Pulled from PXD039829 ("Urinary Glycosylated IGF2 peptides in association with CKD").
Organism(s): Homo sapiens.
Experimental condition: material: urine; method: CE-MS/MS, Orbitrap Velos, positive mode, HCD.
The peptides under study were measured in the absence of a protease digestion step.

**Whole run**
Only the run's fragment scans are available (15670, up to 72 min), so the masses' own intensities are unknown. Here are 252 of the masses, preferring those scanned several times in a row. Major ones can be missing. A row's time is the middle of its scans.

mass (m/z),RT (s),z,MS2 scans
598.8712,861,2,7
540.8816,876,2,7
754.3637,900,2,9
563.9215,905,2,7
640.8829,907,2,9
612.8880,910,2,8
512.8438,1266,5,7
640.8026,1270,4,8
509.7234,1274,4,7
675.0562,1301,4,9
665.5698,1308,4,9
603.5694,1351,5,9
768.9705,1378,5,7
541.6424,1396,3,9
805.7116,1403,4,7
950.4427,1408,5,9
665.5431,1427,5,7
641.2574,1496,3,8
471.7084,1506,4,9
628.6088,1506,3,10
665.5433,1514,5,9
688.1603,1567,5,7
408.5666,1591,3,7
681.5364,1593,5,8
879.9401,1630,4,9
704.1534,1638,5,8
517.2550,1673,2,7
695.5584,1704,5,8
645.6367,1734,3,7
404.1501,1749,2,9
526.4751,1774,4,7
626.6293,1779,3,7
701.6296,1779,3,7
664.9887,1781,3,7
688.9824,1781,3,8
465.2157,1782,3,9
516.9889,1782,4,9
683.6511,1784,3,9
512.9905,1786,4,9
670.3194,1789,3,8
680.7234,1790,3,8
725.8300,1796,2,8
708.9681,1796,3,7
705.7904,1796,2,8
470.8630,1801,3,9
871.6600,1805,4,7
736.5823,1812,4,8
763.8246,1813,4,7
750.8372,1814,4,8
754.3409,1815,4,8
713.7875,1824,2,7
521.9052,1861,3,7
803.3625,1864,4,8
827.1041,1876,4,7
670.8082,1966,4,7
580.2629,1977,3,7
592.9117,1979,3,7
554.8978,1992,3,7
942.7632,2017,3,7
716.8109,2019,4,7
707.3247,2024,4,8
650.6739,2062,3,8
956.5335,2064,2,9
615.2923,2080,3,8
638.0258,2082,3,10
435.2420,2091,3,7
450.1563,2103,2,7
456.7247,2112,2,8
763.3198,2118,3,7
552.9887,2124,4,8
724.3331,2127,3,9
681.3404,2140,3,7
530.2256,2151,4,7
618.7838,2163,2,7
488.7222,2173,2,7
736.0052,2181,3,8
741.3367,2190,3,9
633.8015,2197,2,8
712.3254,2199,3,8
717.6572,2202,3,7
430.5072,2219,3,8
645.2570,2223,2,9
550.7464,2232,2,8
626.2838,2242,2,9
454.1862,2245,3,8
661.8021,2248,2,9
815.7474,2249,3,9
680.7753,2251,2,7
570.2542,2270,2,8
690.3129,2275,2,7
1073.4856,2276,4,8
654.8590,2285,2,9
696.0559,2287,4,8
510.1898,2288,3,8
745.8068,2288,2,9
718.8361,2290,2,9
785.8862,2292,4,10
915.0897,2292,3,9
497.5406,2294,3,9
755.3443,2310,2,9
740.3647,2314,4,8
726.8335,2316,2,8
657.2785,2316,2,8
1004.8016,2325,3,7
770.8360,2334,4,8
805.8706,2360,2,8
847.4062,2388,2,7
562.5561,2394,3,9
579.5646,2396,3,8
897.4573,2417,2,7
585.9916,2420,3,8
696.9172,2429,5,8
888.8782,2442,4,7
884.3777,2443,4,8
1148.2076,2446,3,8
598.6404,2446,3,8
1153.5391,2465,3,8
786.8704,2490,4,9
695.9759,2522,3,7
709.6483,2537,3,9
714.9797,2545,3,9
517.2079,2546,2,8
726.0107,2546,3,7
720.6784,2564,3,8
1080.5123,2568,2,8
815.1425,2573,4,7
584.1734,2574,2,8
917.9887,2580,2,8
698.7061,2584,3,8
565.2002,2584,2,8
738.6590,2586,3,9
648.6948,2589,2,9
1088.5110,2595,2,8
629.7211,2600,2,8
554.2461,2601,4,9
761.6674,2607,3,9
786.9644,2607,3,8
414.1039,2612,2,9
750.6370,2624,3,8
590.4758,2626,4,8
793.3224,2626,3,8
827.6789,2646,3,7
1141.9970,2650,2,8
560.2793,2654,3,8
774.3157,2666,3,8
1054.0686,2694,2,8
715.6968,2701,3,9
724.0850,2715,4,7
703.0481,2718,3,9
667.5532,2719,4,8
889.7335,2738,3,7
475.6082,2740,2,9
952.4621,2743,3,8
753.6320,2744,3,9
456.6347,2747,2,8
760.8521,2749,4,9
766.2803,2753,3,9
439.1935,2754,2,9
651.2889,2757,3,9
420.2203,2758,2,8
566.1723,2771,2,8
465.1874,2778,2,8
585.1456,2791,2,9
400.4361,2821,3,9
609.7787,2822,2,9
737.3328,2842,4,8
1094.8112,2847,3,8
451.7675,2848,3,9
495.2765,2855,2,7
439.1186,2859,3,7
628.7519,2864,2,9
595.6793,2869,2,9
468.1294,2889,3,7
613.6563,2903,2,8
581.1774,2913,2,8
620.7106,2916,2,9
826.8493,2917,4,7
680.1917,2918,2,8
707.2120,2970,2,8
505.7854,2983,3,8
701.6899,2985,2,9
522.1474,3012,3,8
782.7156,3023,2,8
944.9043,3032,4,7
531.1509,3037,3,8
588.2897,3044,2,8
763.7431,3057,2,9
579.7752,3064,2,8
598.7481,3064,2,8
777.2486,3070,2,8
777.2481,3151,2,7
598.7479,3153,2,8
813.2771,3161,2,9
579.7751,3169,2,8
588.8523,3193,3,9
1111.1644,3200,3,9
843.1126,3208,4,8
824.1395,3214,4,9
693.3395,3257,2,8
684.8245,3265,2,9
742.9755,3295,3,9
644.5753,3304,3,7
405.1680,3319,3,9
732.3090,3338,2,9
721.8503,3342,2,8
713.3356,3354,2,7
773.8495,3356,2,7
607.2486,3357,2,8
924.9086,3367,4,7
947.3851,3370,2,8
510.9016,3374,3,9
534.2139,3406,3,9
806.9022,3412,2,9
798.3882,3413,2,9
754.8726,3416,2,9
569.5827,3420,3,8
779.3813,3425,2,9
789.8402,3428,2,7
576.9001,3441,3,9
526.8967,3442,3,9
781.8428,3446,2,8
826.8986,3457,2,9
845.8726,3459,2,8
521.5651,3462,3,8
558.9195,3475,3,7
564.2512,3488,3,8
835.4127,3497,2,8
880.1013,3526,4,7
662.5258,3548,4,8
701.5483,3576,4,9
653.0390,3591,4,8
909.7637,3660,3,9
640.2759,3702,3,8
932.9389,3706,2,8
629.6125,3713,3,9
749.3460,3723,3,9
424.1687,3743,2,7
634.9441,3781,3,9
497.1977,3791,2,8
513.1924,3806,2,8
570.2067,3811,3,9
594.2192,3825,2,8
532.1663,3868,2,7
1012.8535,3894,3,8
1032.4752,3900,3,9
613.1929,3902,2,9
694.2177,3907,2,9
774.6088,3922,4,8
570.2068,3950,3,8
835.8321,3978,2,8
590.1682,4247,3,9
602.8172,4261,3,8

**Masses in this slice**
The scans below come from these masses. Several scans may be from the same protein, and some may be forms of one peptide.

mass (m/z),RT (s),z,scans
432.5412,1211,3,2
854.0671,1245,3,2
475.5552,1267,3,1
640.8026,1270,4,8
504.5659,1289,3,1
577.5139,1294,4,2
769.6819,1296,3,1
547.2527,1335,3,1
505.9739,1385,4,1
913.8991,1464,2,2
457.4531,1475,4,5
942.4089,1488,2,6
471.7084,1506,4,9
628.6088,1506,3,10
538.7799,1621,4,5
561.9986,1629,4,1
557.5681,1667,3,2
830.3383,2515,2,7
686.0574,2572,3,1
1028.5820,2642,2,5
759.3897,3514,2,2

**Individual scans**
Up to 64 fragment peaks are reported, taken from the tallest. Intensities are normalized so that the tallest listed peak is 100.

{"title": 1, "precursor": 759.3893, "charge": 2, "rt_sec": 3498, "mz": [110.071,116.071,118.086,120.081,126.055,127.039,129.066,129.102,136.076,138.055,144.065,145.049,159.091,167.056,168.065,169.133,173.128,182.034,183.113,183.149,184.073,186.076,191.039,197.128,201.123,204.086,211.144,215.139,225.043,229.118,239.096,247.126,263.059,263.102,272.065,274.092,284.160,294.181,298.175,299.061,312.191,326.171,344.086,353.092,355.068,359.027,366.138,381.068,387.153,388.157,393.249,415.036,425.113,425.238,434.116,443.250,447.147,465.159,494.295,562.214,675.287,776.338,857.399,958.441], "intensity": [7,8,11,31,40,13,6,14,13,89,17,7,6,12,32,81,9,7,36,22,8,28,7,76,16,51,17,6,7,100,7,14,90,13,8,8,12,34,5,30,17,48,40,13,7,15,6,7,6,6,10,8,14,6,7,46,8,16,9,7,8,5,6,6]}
Labelled peaks: y1 +V at 118.086, y2 +E at 247.126, y4 +PV at 443.250, b2 +FD at 263.102, b4 +SD at 465.159, b5 +P at 562.214, b6 +I at 675.287, b7 +T at 776.338, y2-H2O at 229.118, y4-H2O at 425.238, b4-H2O at 447.147, b8-H2O at 857.399, b9-H2O at 958.441, PIT-H2O internal at 294.181, TVP internal at 298.175, PIT internal at 312.191, DPI internal at 326.171, Imm-F at 120.081
Top hit: FDSDPITVTVPVEV
Probability: 99%
Close rivals: none close

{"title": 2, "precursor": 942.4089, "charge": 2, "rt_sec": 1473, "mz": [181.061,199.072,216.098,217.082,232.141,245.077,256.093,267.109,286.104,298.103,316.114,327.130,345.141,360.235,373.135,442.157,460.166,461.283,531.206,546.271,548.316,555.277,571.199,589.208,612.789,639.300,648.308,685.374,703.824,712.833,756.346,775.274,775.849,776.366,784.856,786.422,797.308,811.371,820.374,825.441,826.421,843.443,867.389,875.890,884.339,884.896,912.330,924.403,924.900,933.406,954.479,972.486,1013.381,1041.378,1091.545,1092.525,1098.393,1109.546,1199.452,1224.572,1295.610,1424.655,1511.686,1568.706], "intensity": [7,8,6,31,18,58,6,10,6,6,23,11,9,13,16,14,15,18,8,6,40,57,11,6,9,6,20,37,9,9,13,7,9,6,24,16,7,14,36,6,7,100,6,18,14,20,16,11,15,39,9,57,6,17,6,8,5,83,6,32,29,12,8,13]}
Labelled peaks: y2 +RG at 232.141, y3 +K at 360.235, y4 +T at 461.283, y5 +S at 548.316, y6 +H at 685.374, y7 +T at 786.422, y8 +G at 843.443, y9 +E at 972.486, y10 +H at 1109.546, y10²⁺ at 555.277, y11 +D at 1224.572, y11²⁺ at 612.789, y12 +A at 1295.610, y12²⁺ at 648.308, y13 +E at 1424.655, y13²⁺ at 712.833, y14 +S at 1511.686, y14²⁺ at 756.346, y15 +G at 1568.706, y15²⁺ at 784.856, y16²⁺ +A at 820.374, y17²⁺ +E at 884.896, b2 +DE at 245.077, b3 +A at 316.114, b4 +G at 373.135, b5 +S at 460.166, b6 +E at 589.208, b8 +AD at 775.274, b9 +H at 912.330, b10 +E at 1041.378, b11 +G at 1098.393, b12 +T at 1199.452, y8-NH3 at 826.421, y9-H2O at 954.479, y10-NH3 at 1092.525, y10-H2O²⁺ at 546.271, y12-H2O²⁺ at 639.300, y13-H2O²⁺ at 703.824, y15-H2O²⁺ at 775.849, y16-H2O²⁺ at 811.371, y17-H2O²⁺ at 875.890, b3-H2O at 298.103, b5-H2O at 442.157, b6-H2O at 571.199, a2 at 217.082, a4 at 345.141, a9 at 884.339, a10 at 1013.381, precursor-H2O²⁺ at 933.406, AGS internal at 216.098, HE internal at 267.109
Top hit: DEAGSEADHEGTHSTKRG
Probability: 99%
Close rivals: none close

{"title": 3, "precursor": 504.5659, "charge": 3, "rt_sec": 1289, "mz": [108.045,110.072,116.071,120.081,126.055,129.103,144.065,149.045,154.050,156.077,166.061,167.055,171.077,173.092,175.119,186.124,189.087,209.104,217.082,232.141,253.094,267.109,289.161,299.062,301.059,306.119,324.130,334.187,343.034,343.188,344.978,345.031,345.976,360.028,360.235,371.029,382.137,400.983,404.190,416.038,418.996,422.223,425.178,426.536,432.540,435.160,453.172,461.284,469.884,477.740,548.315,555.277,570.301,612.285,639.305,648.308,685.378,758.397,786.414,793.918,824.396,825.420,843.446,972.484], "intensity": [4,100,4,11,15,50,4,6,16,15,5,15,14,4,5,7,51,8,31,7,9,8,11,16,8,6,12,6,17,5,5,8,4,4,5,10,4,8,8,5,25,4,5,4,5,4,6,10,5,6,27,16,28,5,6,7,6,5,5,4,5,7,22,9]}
Compared with scan 2, this peptide measures about 372.13 Da lighter. Recurring here: scan 2's y4, y5, y6, y7, y8, y9, y10²⁺ and y12²⁺. Shifted by that mass: scan 2's b6 to 217.082 (b2 here).
Labelled peaks: y2 +RG at 232.141, y3 +K at 360.235, y4 +T at 461.284, y5 +S at 548.315, y6 +H at 685.378, y6²⁺ at 343.188, y7 +T at 786.414, y8 +G at 843.446, y8²⁺ at 422.223, y9 +E at 972.484, y10²⁺ +H at 555.277, y12²⁺ +AD at 648.308, y12³⁺ at 432.540, b2 +SE at 217.082, y6-H2O²⁺ at 334.187, y9-H2O²⁺ at 477.740, y12-H2O²⁺ at 639.305, a2 at 189.087, DH internal at 253.094, HE internal at 267.109, ADH internal at 324.130, DHE internal at 382.137, HEGT internal at 425.178, EADH internal at 453.172, Imm-H at 110.072
Top hit: SEADHEGTHSTKRG
Probability: 99%
Close rivals: none close

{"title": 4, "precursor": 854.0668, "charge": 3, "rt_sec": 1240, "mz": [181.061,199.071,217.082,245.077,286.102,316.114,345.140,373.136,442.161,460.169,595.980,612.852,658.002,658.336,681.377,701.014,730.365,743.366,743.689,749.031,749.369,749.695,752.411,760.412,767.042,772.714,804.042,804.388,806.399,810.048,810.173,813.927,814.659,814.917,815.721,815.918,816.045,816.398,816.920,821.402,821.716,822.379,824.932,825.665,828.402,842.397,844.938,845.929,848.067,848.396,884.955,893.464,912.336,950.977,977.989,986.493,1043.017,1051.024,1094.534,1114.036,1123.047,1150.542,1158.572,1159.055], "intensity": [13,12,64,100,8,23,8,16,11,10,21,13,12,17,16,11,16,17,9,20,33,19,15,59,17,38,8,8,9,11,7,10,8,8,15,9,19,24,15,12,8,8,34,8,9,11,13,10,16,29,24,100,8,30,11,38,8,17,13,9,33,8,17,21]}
Relative to scan 2, this peptide measures about 676.38 Da heavier. The peaks in common include that scan's b2, b3, b4, b5 and b9. Shifted by that mass, divided by the ion's charge: scan 2's y10²⁺ to 893.464 (y16²⁺ here), y11²⁺ to 950.977 (y17²⁺ here), y12²⁺ to 986.493 (y18²⁺ here), y13²⁺ to 1051.024 (y19²⁺ here), y14²⁺ to 1094.534 (y20²⁺ here).
Labelled peaks: y7 at 752.411, y11²⁺ at 612.852, y12²⁺ +H at 681.377, y14²⁺ +GT at 760.412, y15²⁺ +E at 824.932, y16²⁺ +H at 893.464, y17²⁺ +D at 950.977, y18²⁺ +A at 986.493, y19²⁺ +E at 1051.024, y20²⁺ +S at 1094.534, y21²⁺ +G at 1123.047, y21³⁺ at 749.031, y22²⁺ +A at 1158.572, y22³⁺ at 772.714, y23³⁺ +E at 815.721, b2 +DE at 245.077, b3 +A at 316.114, b4 +G at 373.136, b5 +S at 460.169, b9 at 912.336, y15-H2O²⁺ at 815.918, y16-NH3²⁺ at 884.955, y18-NH3²⁺ at 977.989, y21-H2O²⁺ at 1114.036, b5-H2O at 442.161, a2 at 217.082, a4 at 345.140, precursor-H2O³⁺ at 848.067, precursor-NH3³⁺ at 848.396, y21³⁺ isotope at 749.369
Top hit: DEAGSEADHEGTHSTKRGHAKSRP
Probability: 99%
Close rivals: none close

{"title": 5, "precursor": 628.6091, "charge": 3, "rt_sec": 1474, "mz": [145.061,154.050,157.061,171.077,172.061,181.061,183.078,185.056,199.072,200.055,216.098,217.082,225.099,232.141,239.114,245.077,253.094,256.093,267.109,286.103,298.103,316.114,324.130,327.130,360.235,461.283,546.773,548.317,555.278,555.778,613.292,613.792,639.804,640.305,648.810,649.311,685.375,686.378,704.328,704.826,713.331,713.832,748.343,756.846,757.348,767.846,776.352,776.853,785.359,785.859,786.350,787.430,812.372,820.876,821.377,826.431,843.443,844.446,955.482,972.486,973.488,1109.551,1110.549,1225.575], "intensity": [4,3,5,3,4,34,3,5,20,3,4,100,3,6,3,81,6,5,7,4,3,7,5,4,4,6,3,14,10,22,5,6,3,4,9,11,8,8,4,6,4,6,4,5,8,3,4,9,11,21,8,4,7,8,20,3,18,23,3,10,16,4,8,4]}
Same neutral mass as scan 2, in a different charge state and at about the same time. Recurring here: that scan's y3, y4, y5, y6, y8, y9, y10 and y10²⁺.
Labelled peaks: y2 +RG at 232.141, y3 +K at 360.235, y4 +T at 461.283, y5 +S at 548.317, y6 +H at 685.375, y8 +GT at 843.443, y9 +E at 972.486, y10 +H at 1109.551, y10²⁺ at 555.278, b2 +DE at 245.077, b3 +A at 316.114, b3-H2O at 298.103, a2 at 217.082, GS internal at 145.061, AGS internal at 216.098, HS internal at 225.099, TH internal at 239.114, DH internal at 253.094, HE internal at 267.109, ADH internal at 324.130
Top hit: DEAGSEADHEGTHSTKRG
Probability: 99%
Close rivals: none close

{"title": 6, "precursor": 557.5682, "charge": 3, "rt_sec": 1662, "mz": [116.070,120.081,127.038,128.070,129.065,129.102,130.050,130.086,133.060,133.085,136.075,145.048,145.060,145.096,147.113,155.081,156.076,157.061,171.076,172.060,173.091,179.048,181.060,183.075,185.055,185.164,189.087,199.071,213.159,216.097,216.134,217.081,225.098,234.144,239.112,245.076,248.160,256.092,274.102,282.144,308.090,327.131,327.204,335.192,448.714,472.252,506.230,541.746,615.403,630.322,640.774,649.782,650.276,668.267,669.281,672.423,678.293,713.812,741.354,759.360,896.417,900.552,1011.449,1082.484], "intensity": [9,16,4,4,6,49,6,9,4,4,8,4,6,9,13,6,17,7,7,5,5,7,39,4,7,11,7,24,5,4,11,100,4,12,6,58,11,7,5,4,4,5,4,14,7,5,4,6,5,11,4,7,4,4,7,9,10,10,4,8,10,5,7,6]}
Relative to scan 2, the neutral mass is about 213.12 Da lighter. Shared peaks include that scan's b2. Shifted by that mass: scan 2's y3 to 147.113 (y1 here), y4 to 248.160 (y2 here), y5 to 335.192 (y3 here), y6 to 472.252 (y4 here), y8 to 630.322 (y6 here).
Labelled peaks: y1 +K at 147.113, y2 +T at 248.160, y3 +S at 335.192, y4 +H at 472.252, y6 +GT at 630.322, y7 +E at 759.360, y8 +H at 896.417, y8²⁺ at 448.714, y9 +D at 1011.449, y9²⁺ at 506.230, y10 +A at 1082.484, y10²⁺ at 541.746, y12²⁺ +SE at 649.782, y13²⁺ +G at 678.293, y14²⁺ +A at 713.812, b2 +DE at 245.076, y1-H2O at 129.102, y1-NH3 at 130.086, y2-NH3²⁺ at 116.070, y7-H2O at 741.354, y12-H2O²⁺ at 640.774, a2 at 217.081, AG internal at 129.065, GS internal at 145.060, ST-H2O internal at 171.076, ST internal at 189.087, AGS internal at 216.097, HS internal at 225.098, TH internal at 239.112, GSE-H2O internal at 256.092, GSE internal at 274.102
Top hit: DEAGSEADHEGTHSTK
Probability: 99%
Close rivals: none close

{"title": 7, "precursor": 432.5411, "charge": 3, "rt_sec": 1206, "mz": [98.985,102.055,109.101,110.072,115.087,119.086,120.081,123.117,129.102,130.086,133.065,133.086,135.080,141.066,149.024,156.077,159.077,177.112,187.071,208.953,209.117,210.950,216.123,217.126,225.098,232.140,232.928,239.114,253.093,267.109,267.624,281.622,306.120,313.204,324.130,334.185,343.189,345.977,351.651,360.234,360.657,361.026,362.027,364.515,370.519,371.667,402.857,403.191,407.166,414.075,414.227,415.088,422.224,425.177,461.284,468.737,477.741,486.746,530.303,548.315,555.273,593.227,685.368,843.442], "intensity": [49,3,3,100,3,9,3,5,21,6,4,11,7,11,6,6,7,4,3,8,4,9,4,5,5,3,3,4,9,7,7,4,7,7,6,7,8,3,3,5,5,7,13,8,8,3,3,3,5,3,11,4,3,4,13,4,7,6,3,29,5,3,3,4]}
Compared with scan 3, the neutral mass is about 216.07 Da lighter. Recurring here: scan 3's y3, y4, y5, y6, y6²⁺, y8, y8²⁺ and y10²⁺.
Labelled peaks: y2 +RG at 232.140, y3 +K at 360.234, y4 +T at 461.284, y5 +S at 548.315, y6 +H at 685.368, y6²⁺ at 343.189, y8 +GT at 843.442, y8²⁺ at 422.224, y9²⁺ +E at 486.746, y10²⁺ +H at 555.273, y10³⁺ at 370.519, b2 +AD at 187.071, b3 +H at 324.130, b6²⁺ +EGT at 306.120, y5-H2O at 530.303, y6-H2O²⁺ at 334.185, y9-H2O²⁺ at 477.741, b6-H2O at 593.227, a2 at 159.077, HS internal at 225.098, TH internal at 239.114, DH internal at 253.093, HE internal at 267.109, HEGT internal at 425.177, Imm-E at 102.055, Imm-H at 110.072
Top hit: ADHEGTHSTKRG
Probability: 99%
Close rivals: none close

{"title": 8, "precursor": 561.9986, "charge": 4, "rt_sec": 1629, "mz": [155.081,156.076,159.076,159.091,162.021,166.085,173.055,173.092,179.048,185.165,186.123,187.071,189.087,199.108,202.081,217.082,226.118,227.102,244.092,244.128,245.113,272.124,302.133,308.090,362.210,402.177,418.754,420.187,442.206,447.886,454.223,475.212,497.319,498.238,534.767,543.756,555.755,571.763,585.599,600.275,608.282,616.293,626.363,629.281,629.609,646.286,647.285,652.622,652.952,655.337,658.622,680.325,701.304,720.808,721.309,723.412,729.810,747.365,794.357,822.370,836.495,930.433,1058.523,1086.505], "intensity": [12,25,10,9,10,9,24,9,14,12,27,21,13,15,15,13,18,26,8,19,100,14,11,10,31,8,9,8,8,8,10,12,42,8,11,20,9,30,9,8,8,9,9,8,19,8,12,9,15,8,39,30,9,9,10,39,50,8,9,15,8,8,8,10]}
Labelled peaks: y6 at 747.365, y11²⁺ at 571.763, y12²⁺ +D at 629.281, y14²⁺ +GS at 701.304, y15²⁺ +G at 729.810, y17²⁺ +GK at 822.370, y20³⁺ +GGE at 629.609, y21³⁺ +S at 658.622, b2 +DG at 173.055, b3 +V at 272.124, y15-H2O²⁺ at 720.808, y15-NH3²⁺ at 721.309, a3 at 244.128, SGG internal at 202.081, GGE internal at 244.092
Top hit: DGVSGGEGKGGSDGGGSHRKEGEE
Probability: 90%
Close rivals: none close

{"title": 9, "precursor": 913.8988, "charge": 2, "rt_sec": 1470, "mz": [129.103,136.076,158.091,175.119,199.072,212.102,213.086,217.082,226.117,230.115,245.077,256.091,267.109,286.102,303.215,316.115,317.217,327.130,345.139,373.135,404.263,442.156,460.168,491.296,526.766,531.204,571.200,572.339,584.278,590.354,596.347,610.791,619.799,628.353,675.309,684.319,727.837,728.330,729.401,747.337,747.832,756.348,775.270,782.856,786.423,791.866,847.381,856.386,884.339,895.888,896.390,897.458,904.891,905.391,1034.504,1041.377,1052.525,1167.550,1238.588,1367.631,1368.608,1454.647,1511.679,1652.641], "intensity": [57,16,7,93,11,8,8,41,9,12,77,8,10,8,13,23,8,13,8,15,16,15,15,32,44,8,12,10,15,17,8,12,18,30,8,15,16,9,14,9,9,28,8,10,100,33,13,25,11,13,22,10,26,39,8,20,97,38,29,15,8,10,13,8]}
Relative to scan 2, the neutral mass is about 57.02 Da lighter. Recurring here: that scan's b2, b3, b4, b5, b8 and b10. Shifted by that mass: scan 2's y2 to 175.119 (y1 here), y3 to 303.215 (y2 here), y4 to 404.263 (y3 here), y5 to 491.296 (y4 here), y6 to 628.353 (y5 here).
Labelled peaks: y1 +R at 175.119, y2 +K at 303.215, y3 +T at 404.263, y4 +S at 491.296, y5 +H at 628.353, y6 +T at 729.401, y7 +G at 786.423, y9 +HE at 1052.525, y9²⁺ at 526.766, y10 +D at 1167.550, y10²⁺ at 584.278, y11 +A at 1238.588, y11²⁺ at 619.799, y12 +E at 1367.631, y12²⁺ at 684.319, y13²⁺ +S at 727.837, y14 +G at 1511.679, y14²⁺ at 756.348, y15²⁺ +A at 791.866, y16²⁺ +E at 856.386, b2 +DE at 245.077, b3 +A at 316.115, b4 +G at 373.135, b5 +S at 460.168, b8 +EAD at 775.270, b10 +HE at 1041.377, y1-NH3 at 158.091, y8-H2O at 897.458, y9-H2O at 1034.504, y11-H2O²⁺ at 610.791, y12-H2O²⁺ at 675.309, y14-H2O²⁺ at 747.337, y14-NH3²⁺ at 747.832, y15-H2O²⁺ at 782.856, y16-H2O²⁺ at 847.381, b5-H2O at 442.156, b6-H2O at 571.200, a2 at 217.082, a4 at 345.139, precursor-H2O²⁺ at 904.891, precursor-NH3²⁺ at 905.391, HE internal at 267.109
Top hit: DEAGSEADHEGTHSTKR
Probability: 99%
Close rivals: none close

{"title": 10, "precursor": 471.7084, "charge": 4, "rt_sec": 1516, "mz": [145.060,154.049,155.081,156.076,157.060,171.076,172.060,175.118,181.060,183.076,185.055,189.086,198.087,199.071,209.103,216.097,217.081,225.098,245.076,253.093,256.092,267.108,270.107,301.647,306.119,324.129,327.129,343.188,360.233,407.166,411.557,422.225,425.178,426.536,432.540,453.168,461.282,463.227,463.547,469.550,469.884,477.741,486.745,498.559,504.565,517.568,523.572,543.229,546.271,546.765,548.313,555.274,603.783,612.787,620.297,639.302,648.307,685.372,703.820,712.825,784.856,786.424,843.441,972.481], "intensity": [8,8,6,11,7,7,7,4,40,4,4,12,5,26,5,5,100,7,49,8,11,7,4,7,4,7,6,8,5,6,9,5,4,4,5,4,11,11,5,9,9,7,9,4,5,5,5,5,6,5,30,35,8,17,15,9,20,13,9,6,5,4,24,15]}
The same neutral mass as scan 5, in a different charge state. Shared peaks include scan 5's b2, y3, y4, y5, y6, y8, y9 and y10²⁺.
Labelled peaks: y3 +KRG at 360.233, y4 +T at 461.282, y5 +S at 548.313, y6 +H at 685.372, y6²⁺ at 343.188, y7 +T at 786.424, y8 +G at 843.441, y8²⁺ at 422.225, y9 +E at 972.481, y9²⁺ at 486.745, y10²⁺ +H at 555.274, y11²⁺ +D at 612.787, y12²⁺ +A at 648.307, y12³⁺ at 432.540, y13²⁺ +E at 712.825, y14³⁺ +S at 504.565, y15²⁺ +G at 784.856, y15³⁺ at 523.572, b2 +DE at 245.076, y9-H2O²⁺ at 477.741, y10-H2O²⁺ at 546.271, y10-NH3²⁺ at 546.765, y11-H2O²⁺ at 603.783, y12-H2O²⁺ at 639.302, y13-H2O²⁺ at 703.820, a2 at 217.081, GS internal at 145.060, ST-H2O internal at 171.076, ST internal at 189.086, AGS-H2O internal at 198.087, AGS internal at 216.097, HS internal at 225.098, DH internal at 253.093, HE internal at 267.108, ADH internal at 324.129, HEGT internal at 425.178, EADH internal at 453.168
Top hit: DEAGSEADHEGTHSTKRG
Probability: 99%
Close rivals: none close

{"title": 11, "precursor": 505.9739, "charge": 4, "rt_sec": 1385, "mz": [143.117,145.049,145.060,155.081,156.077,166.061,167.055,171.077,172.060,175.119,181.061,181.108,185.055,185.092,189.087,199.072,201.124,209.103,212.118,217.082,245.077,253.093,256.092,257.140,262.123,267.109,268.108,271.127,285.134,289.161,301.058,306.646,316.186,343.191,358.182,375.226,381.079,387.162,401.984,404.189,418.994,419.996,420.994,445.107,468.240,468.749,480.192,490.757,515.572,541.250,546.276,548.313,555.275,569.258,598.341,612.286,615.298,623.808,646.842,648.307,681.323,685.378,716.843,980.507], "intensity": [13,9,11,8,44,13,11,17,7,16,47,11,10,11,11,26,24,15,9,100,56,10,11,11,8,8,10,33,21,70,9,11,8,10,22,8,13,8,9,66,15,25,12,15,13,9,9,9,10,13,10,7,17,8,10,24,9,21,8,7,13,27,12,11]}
Compared with scan 5, this peptide measures about 137.06 Da heavier. Shared peaks include that scan's b2. Shifted by that mass, divided by the ion's charge: scan 5's y4 to 598.341 (y5 here), y5 to 685.378 (y6 here), y8 to 980.507 (y9 here), y10²⁺ to 623.808 (y11²⁺ here).
Labelled peaks: y1 +H at 156.077, y5 at 598.341, y6 +S at 685.378, y6²⁺ at 343.191, y9 +GTH at 980.507, y9²⁺ at 490.757, y10²⁺ +E at 555.275, y11²⁺ +H at 623.808, y12²⁺ +D at 681.323, y13²⁺ +A at 716.843, y16³⁺ +GSE at 569.258, b2 +DE at 245.077, y10-H2O²⁺ at 546.276, y11-NH3²⁺ at 615.298, a2 at 217.082
Top hit: DEAGSEADHEGTHSTKRGH
Probability: 99%
Close rivals: none close

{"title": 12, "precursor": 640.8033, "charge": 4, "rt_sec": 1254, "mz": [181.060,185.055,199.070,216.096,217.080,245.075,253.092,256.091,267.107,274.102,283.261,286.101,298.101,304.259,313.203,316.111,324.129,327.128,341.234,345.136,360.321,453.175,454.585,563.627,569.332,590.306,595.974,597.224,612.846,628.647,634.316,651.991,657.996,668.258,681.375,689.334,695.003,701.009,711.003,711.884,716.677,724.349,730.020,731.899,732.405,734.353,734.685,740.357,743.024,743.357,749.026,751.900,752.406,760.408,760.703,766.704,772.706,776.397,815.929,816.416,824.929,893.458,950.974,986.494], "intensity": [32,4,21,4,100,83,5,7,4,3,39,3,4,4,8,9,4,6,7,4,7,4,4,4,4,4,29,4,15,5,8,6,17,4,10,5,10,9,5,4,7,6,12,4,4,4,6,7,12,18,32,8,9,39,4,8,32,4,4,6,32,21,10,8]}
Same neutral mass as scan 4, at another charge and at about the same time. Shared peaks include that scan's y12²⁺, y14²⁺, y15²⁺, y16²⁺, y17²⁺, y18²⁺, y21³⁺ and y22³⁺.
Labelled peaks: y7 at 752.406, y10²⁺ +TKR at 569.332, y11²⁺ +S at 612.846, y12²⁺ +H at 681.375, y12³⁺ at 454.585, y13²⁺ +T at 731.899, y14²⁺ +G at 760.408, y15²⁺ +E at 824.929, y16²⁺ +H at 893.458, y16³⁺ at 595.974, y17²⁺ +D at 950.974, y17³⁺ at 634.316, y18²⁺ +A at 986.494, y18³⁺ at 657.996, y19³⁺ +E at 701.009, y20³⁺ +S at 730.020, y21³⁺ +G at 749.026, y22³⁺ +A at 772.706, b2 +DE at 245.075, b3 +A at 316.111, y14-NH3²⁺ at 751.900, y15-H2O²⁺ at 815.929, y15-NH3²⁺ at 816.416, b3-H2O at 298.101, a2 at 217.080, AGS internal at 216.096, DH internal at 253.092, GSE-H2O internal at 256.091, HE internal at 267.107, GSE internal at 274.102, ADH internal at 324.129, EAGS internal at 345.136, y13²⁺ isotope at 732.405
Top hit: DEAGSEADHEGTHSTKRGHAKSRP
Probability: 99%
Close rivals: none close

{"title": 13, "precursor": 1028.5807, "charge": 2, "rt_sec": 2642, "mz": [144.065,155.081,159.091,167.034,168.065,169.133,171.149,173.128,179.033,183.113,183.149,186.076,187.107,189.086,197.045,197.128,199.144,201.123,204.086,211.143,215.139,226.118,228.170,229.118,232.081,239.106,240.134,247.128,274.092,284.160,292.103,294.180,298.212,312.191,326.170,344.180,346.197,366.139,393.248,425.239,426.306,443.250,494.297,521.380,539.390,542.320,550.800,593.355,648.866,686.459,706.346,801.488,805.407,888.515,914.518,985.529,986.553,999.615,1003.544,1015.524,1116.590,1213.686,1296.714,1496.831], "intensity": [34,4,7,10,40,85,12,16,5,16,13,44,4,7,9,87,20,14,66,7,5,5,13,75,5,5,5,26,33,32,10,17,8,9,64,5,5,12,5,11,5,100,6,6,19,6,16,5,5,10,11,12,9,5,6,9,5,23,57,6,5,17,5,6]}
Relative to scan 1, this peptide measures about 538.38 Da heavier. Shared peaks include that scan's y2 and y4. Shifted by that mass: scan 1's b2 to 801.488 (b7 here), b4 to 1003.544 (b9 here), b6 to 1213.686 (b11 here).
Labelled peaks: y2 +EV at 247.128, y3 +V at 346.197, y4 +P at 443.250, y5 +V at 542.320, b2 +VV at 199.144, b3 +V at 298.212, b4 +K at 426.306, b5 +L at 539.390, b6 +F at 686.459, b7 +D at 801.488, b8 +S at 888.515, b9 +D at 1003.544, b10²⁺ +P at 550.800, b11 +I at 1213.686, y2-H2O at 229.118, y4-H2O at 425.239, b5-H2O at 521.380, b9-H2O at 985.529, b12-H2O at 1296.714, b12-H2O²⁺ at 648.866, b14-H2O at 1496.831, a2 at 171.149, PIT-H2O internal at 294.180, PIT internal at 312.191, DPI internal at 326.170
Top hit: VVVKLFDSDPITVTVPVEV
Probability: 99%
Close rivals: none close

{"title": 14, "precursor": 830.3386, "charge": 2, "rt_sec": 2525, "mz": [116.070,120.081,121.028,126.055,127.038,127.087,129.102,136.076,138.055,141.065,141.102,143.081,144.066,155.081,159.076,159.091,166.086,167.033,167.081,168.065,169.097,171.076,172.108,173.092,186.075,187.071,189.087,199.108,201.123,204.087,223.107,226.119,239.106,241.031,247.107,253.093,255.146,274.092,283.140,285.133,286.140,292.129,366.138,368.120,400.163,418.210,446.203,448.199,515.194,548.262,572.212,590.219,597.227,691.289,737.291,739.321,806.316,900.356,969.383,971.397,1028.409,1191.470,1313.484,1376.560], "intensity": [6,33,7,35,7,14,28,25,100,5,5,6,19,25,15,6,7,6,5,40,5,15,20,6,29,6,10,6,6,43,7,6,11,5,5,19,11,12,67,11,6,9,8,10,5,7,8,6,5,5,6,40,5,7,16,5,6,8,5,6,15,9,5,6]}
Labelled peaks: y1 +F at 166.086, y2 +G at 223.107, y5 +HDD at 590.219, y6 +F at 737.291, y7 +Y at 900.356, y8 +A at 971.397, y9 +G at 1028.409, y10 +Y at 1191.470, y12 +GQ at 1376.560, b2 +DA at 187.071, y5-H2O at 572.212, a2 at 159.076, APG internal at 226.119, PGQ internal at 283.140, YGA internal at 292.129, HDD internal at 368.120, FHD internal at 400.163, PGQY internal at 446.203, YFH internal at 448.199, Imm-F at 120.081, Imm-Y at 136.076
Top hit: DAPGQYGAYFHDDGF
Probability: 99%
Close rivals: none close

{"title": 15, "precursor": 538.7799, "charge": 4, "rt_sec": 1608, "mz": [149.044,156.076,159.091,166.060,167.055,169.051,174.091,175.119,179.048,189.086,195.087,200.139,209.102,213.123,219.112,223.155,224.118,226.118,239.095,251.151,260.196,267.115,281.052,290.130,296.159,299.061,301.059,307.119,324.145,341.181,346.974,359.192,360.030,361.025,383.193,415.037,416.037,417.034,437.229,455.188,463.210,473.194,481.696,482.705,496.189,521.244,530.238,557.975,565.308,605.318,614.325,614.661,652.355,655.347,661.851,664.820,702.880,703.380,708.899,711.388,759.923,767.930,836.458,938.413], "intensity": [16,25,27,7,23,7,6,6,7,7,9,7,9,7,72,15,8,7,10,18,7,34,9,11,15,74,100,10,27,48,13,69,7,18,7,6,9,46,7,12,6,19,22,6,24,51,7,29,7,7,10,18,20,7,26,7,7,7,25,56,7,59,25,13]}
Labelled peaks: y11²⁺ at 661.851, y12²⁺ +V at 711.388, y13²⁺ +L at 767.930, y14²⁺ +H at 836.458, y14³⁺ at 557.975, y12-NH3²⁺ at 702.880, a2 at 267.115, WHL internal at 437.229, MWH internal at 455.188, Imm-W at 159.091, y12-NH3²⁺ isotope at 703.380
Top hit: YMWHLVGHQRNNRQVTL
Probability: 90%
Close rivals: none close

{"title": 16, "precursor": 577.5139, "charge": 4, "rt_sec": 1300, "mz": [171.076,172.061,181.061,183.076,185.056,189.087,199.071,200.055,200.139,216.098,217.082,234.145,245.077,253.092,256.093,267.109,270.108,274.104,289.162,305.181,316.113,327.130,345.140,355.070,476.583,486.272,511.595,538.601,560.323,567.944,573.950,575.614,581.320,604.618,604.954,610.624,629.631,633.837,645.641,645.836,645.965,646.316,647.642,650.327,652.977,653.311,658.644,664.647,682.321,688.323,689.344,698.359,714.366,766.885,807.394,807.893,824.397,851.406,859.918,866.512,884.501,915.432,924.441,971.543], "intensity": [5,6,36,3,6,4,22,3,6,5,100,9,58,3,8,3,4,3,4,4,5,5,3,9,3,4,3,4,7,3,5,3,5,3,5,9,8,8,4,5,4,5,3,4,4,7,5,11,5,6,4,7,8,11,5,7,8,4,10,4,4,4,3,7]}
Relative to scan 4, this peptide measures about 253.15 Da lighter. Shared peaks include that scan's b2 and b3. Shifted by that mass, divided by the ion's charge: scan 4's y11²⁺ to 486.272 (y9²⁺ here), y14²⁺ to 633.837 (y12²⁺ here), y15²⁺ to 698.359 (y13²⁺ here), y16²⁺ to 766.885 (y14²⁺ here), y17²⁺ to 824.397 (y15²⁺ here).
Labelled peaks: y2 +KS at 234.145, y3 +A at 305.181, y8 at 884.501, y9 +S at 971.543, y9²⁺ at 486.272, y12²⁺ +GTH at 633.837, y13²⁺ +E at 698.359, y14²⁺ +H at 766.885, y14³⁺ at 511.595, y15²⁺ +D at 824.397, y16²⁺ +A at 859.918, y17²⁺ +E at 924.441, y18³⁺ +S at 645.641, y19³⁺ +G at 664.647, y20³⁺ +A at 688.323, b2 +DE at 245.077, b3 +A at 316.113, y13-H2O²⁺ at 689.344, y16-NH3²⁺ at 851.406, y17-H2O²⁺ at 915.432, a2 at 217.082, ST-H2O internal at 171.076, ST internal at 189.087, AK internal at 200.139, AGS internal at 216.098, DH internal at 253.092, GSE-H2O internal at 256.093, HE internal at 267.109, GSE internal at 274.104, EAGS internal at 345.140
Top hit: DEAGSEADHEGTHSTKRGHAKS
Probability: 99%
Close rivals: none close

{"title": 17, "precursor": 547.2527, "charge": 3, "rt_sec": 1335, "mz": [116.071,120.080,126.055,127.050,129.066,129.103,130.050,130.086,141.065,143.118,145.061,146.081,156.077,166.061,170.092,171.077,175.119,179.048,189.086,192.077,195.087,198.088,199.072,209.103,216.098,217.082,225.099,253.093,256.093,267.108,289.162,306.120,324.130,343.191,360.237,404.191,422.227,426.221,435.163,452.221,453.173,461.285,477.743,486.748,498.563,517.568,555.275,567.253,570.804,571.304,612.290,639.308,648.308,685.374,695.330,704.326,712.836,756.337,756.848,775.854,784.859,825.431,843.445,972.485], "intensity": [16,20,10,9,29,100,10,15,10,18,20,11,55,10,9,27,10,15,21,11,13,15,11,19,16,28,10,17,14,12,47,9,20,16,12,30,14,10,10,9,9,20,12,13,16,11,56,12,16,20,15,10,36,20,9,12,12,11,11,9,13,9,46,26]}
Compared with scan 3, the neutral mass is about 128.06 Da heavier. Shared peaks include scan 3's y4, y6, y6²⁺, y8, y8²⁺, y9, y10²⁺ and y12²⁺.
Labelled peaks: y3 +KRG at 360.237, y4 +T at 461.285, y6 +HS at 685.374, y6²⁺ at 343.191, y8 +GT at 843.445, y8²⁺ at 422.227, y9 +E at 972.485, y9²⁺ at 486.748, y10²⁺ +H at 555.275, y12²⁺ +AD at 648.308, y13²⁺ +E at 712.836, y14²⁺ +S at 756.337, y15²⁺ +G at 784.859, b2 +AG at 129.066, b3 +S at 216.098, y8-H2O at 825.431, y9-H2O²⁺ at 477.743, y12-H2O²⁺ at 639.308, y13-NH3²⁺ at 704.326, y15-H2O²⁺ at 775.854, b3-H2O at 198.088, ADH internal at 324.130, EADH internal at 453.173
Top hit: AGSEADHEGTHSTKRG
Probability: 99%
Close rivals: none close

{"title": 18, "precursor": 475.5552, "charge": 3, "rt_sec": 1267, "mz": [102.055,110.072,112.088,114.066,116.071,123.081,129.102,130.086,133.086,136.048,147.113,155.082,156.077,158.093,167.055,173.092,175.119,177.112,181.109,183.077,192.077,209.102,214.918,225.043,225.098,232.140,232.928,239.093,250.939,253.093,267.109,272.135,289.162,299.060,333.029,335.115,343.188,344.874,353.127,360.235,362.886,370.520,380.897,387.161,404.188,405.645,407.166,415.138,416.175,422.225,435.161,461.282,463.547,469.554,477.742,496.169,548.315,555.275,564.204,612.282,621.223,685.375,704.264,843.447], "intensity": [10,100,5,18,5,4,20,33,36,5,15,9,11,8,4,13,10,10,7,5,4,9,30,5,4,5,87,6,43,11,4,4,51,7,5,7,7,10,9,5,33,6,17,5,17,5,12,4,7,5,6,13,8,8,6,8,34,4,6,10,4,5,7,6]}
Relative to scan 3, the neutral mass is about 87.03 Da lighter. Shared peaks include that scan's y3, y4, y5, y6, y6²⁺, y8, y8²⁺ and y10²⁺.
Labelled peaks: y2 +RG at 232.140, y3 +K at 360.235, y4 +T at 461.282, y5 +S at 548.315, y6 +H at 685.375, y6²⁺ at 343.188, y8 +GT at 843.447, y8²⁺ at 422.225, y10²⁺ +HE at 555.275, y10³⁺ at 370.520, y9-H2O²⁺ at 477.742, b2-H2O at 183.077, b4-H2O at 435.161, b5-H2O at 564.204, b6-H2O at 621.223, a1 at 102.055, a2 at 173.092, precursor-H2O³⁺ at 469.554, Imm-H at 110.072, Imm-R-NH3 at 112.088
Top hit: EADHEGTHSTKRG
Probability: 99%
Close rivals: none close

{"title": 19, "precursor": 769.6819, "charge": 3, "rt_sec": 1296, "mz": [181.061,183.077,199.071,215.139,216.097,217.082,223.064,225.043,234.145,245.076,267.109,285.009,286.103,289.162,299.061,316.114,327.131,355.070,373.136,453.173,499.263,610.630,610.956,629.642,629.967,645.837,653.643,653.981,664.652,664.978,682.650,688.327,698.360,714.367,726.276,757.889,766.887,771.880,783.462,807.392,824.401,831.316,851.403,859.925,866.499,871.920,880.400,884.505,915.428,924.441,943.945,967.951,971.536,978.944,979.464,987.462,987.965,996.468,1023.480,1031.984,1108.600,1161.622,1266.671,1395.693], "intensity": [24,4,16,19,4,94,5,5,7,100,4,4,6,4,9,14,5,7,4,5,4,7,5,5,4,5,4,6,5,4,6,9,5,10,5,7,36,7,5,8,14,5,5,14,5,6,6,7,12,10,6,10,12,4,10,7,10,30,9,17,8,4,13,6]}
The same neutral mass as scan 16, at another charge and at about the same time. Recurring here: that scan's y9, y13²⁺, y14²⁺, y15²⁺, y16²⁺, y17²⁺, y19³⁺ and y20³⁺.
Labelled peaks: y2 +KS at 234.145, y5 +GHA at 499.263, y7 +KR at 783.462, y8 +T at 884.505, y9 +S at 971.536, y10 +H at 1108.600, y12 +GT at 1266.671, y13 +E at 1395.693, y13²⁺ at 698.360, y14²⁺ +H at 766.887, y15²⁺ +D at 824.401, y16²⁺ +A at 859.925, y17²⁺ +E at 924.441, y18²⁺ +S at 967.951, y19²⁺ +G at 996.468, y19³⁺ at 664.652, y20²⁺ +A at 1031.984, y20³⁺ at 688.327, b2 +DE at 245.076, b3 +A at 316.114, b4 +G at 373.136, y8-H2O at 866.499, y14-H2O²⁺ at 757.889, y16-NH3²⁺ at 851.403, y17-H2O²⁺ at 915.428, y19-H2O²⁺ at 987.462, y19-NH3²⁺ at 987.965, y20-NH3²⁺ at 1023.480, a2 at 217.082, AGS internal at 216.097, HE internal at 267.109, EADH internal at 453.173
Top hit: DEAGSEADHEGTHSTKRGHAKS
Probability: 99%
Close rivals: none close

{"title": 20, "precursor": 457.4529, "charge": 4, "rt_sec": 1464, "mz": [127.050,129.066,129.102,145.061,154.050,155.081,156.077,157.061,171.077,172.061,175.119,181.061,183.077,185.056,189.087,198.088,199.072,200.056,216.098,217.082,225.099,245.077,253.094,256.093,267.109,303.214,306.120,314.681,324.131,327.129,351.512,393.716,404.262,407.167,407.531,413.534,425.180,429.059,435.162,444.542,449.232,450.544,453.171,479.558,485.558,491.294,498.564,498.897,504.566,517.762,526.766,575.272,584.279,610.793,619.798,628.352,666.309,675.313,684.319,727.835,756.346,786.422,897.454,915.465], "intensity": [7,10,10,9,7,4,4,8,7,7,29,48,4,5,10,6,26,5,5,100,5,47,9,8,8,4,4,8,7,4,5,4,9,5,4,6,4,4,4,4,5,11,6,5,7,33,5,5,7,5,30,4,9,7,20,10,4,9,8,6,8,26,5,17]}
Same neutral mass as scan 9, in a different charge state and at about the same time. The peaks in common include scan 9's y5, y7, y9²⁺, y10²⁺, y11²⁺, y12²⁺, y13²⁺ and y14²⁺.
Labelled peaks: y1 +R at 175.119, y2 +K at 303.214, y3 +T at 404.262, y4 +S at 491.294, y5 +H at 628.352, y5²⁺ at 314.681, y7 +GT at 786.422, y7²⁺ at 393.716, y8 +E at 915.465, y9²⁺ +H at 526.766, y9³⁺ at 351.512, y10²⁺ +D at 584.279, y11²⁺ +A at 619.798, y11³⁺ at 413.534, y12²⁺ +E at 684.319, y13²⁺ +S at 727.835, y13³⁺ at 485.558, y14²⁺ +G at 756.346, y14³⁺ at 504.566, b2 +DE at 245.077, y8-H2O at 897.454, y8-H2O²⁺ at 449.232, y9-H2O²⁺ at 517.762, y10-H2O²⁺ at 575.272, y11-H2O²⁺ at 610.793, y12-H2O²⁺ at 675.313, a2 at 217.082, GS-H2O internal at 127.050, AG internal at 129.066, GS internal at 145.061, ST-H2O internal at 171.077, ST internal at 189.087, AGS-H2O internal at 198.088, AGS internal at 216.098, HS internal at 225.099, DH internal at 253.094, HE internal at 267.109, ADH internal at 324.131, HEGT internal at 425.180, EADH internal at 453.171
Top hit: DEAGSEADHEGTHSTKR
Probability: 99%
Close rivals: none close

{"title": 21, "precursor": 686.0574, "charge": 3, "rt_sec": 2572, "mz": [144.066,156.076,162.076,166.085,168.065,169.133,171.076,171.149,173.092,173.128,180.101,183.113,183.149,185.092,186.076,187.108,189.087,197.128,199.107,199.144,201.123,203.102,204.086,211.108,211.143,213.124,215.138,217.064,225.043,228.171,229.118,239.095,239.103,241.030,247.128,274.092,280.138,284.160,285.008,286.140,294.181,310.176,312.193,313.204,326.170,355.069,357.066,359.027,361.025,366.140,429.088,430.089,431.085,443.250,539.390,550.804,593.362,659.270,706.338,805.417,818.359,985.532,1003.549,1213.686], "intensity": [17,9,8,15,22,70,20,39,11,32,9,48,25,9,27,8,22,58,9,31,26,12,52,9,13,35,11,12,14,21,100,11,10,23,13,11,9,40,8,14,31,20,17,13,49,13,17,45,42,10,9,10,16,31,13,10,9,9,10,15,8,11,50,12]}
The same neutral mass as scan 13, in a different charge state. Recurring here: scan 13's b2, b5, b9, b10²⁺, b11, y2 and y4.
Labelled peaks: y2 +EV at 247.128, y4 +PV at 443.250, b2 +VV at 199.144, b5 +VKL at 539.390, b9 at 1003.549, b10²⁺ +P at 550.804, b11 +I at 1213.686, y2-H2O at 229.118, b9-H2O at 985.532, a2 at 171.149, PIT-H2O internal at 294.181, PIT internal at 312.193, DPI internal at 326.170
Top hit: VVVKLFDSDPITVTVPVEV
Probability: 90%
Close rivals: none close

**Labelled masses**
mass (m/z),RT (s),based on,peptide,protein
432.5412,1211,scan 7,ADHEGTHSTKRG,FGA
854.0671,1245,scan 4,DEAGSEADHEGTHSTKRGHAKSRP,FGA
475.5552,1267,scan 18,EADHEGTHSTKRG,FGA
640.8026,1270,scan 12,DEAGSEADHEGTHSTKRGHAKSRP,FGA
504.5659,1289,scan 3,SEADHEGTHSTKRG,FGA
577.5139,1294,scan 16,DEAGSEADHEGTHSTKRGHAKS,FGA
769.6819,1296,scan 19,DEAGSEADHEGTHSTKRGHAKS,FGA
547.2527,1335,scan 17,AGSEADHEGTHSTKRG,FGA
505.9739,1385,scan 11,DEAGSEADHEGTHSTKRGH,FGA
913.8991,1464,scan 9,DEAGSEADHEGTHSTKR,FGA
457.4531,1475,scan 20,DEAGSEADHEGTHSTKR,FGA
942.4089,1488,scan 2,DEAGSEADHEGTHSTKRG,FGA
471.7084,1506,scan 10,DEAGSEADHEGTHSTKRG,FGA
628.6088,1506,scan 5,DEAGSEADHEGTHSTKRG,FGA
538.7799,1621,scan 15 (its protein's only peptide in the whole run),YMWHLVGHQRNNRQVTL,SECTM1 (rests on one peptide)
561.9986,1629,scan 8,DGVSGGEGKGGSDGGGSHRKEGEE,CD99
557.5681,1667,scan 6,DEAGSEADHEGTHSTK,FGA
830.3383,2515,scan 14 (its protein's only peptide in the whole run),DAPGQYGAYFHDDGF,HSPG2 (rests on one peptide)
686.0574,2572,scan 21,VVVKLFDSDPITVTVPVEV,CLU
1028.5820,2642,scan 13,VVVKLFDSDPITVTVPVEV,CLU
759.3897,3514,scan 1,FDSDPITVTVPVEV,CLU

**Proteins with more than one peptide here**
- Scans 1, 13 and 21: 2 peptides of Clusterin (CLU, P10909). These scans cover residues 405-423 of its 449 residues.
- Scans 2, 3, 4, 5, 6, 7, 9, 10, 11, 12, 16, 17, 18, 19 and 20: 10 peptides of Fibrinogen alpha chain (FGA, P02671). These scans cover residues 605-628 of its 866 residues.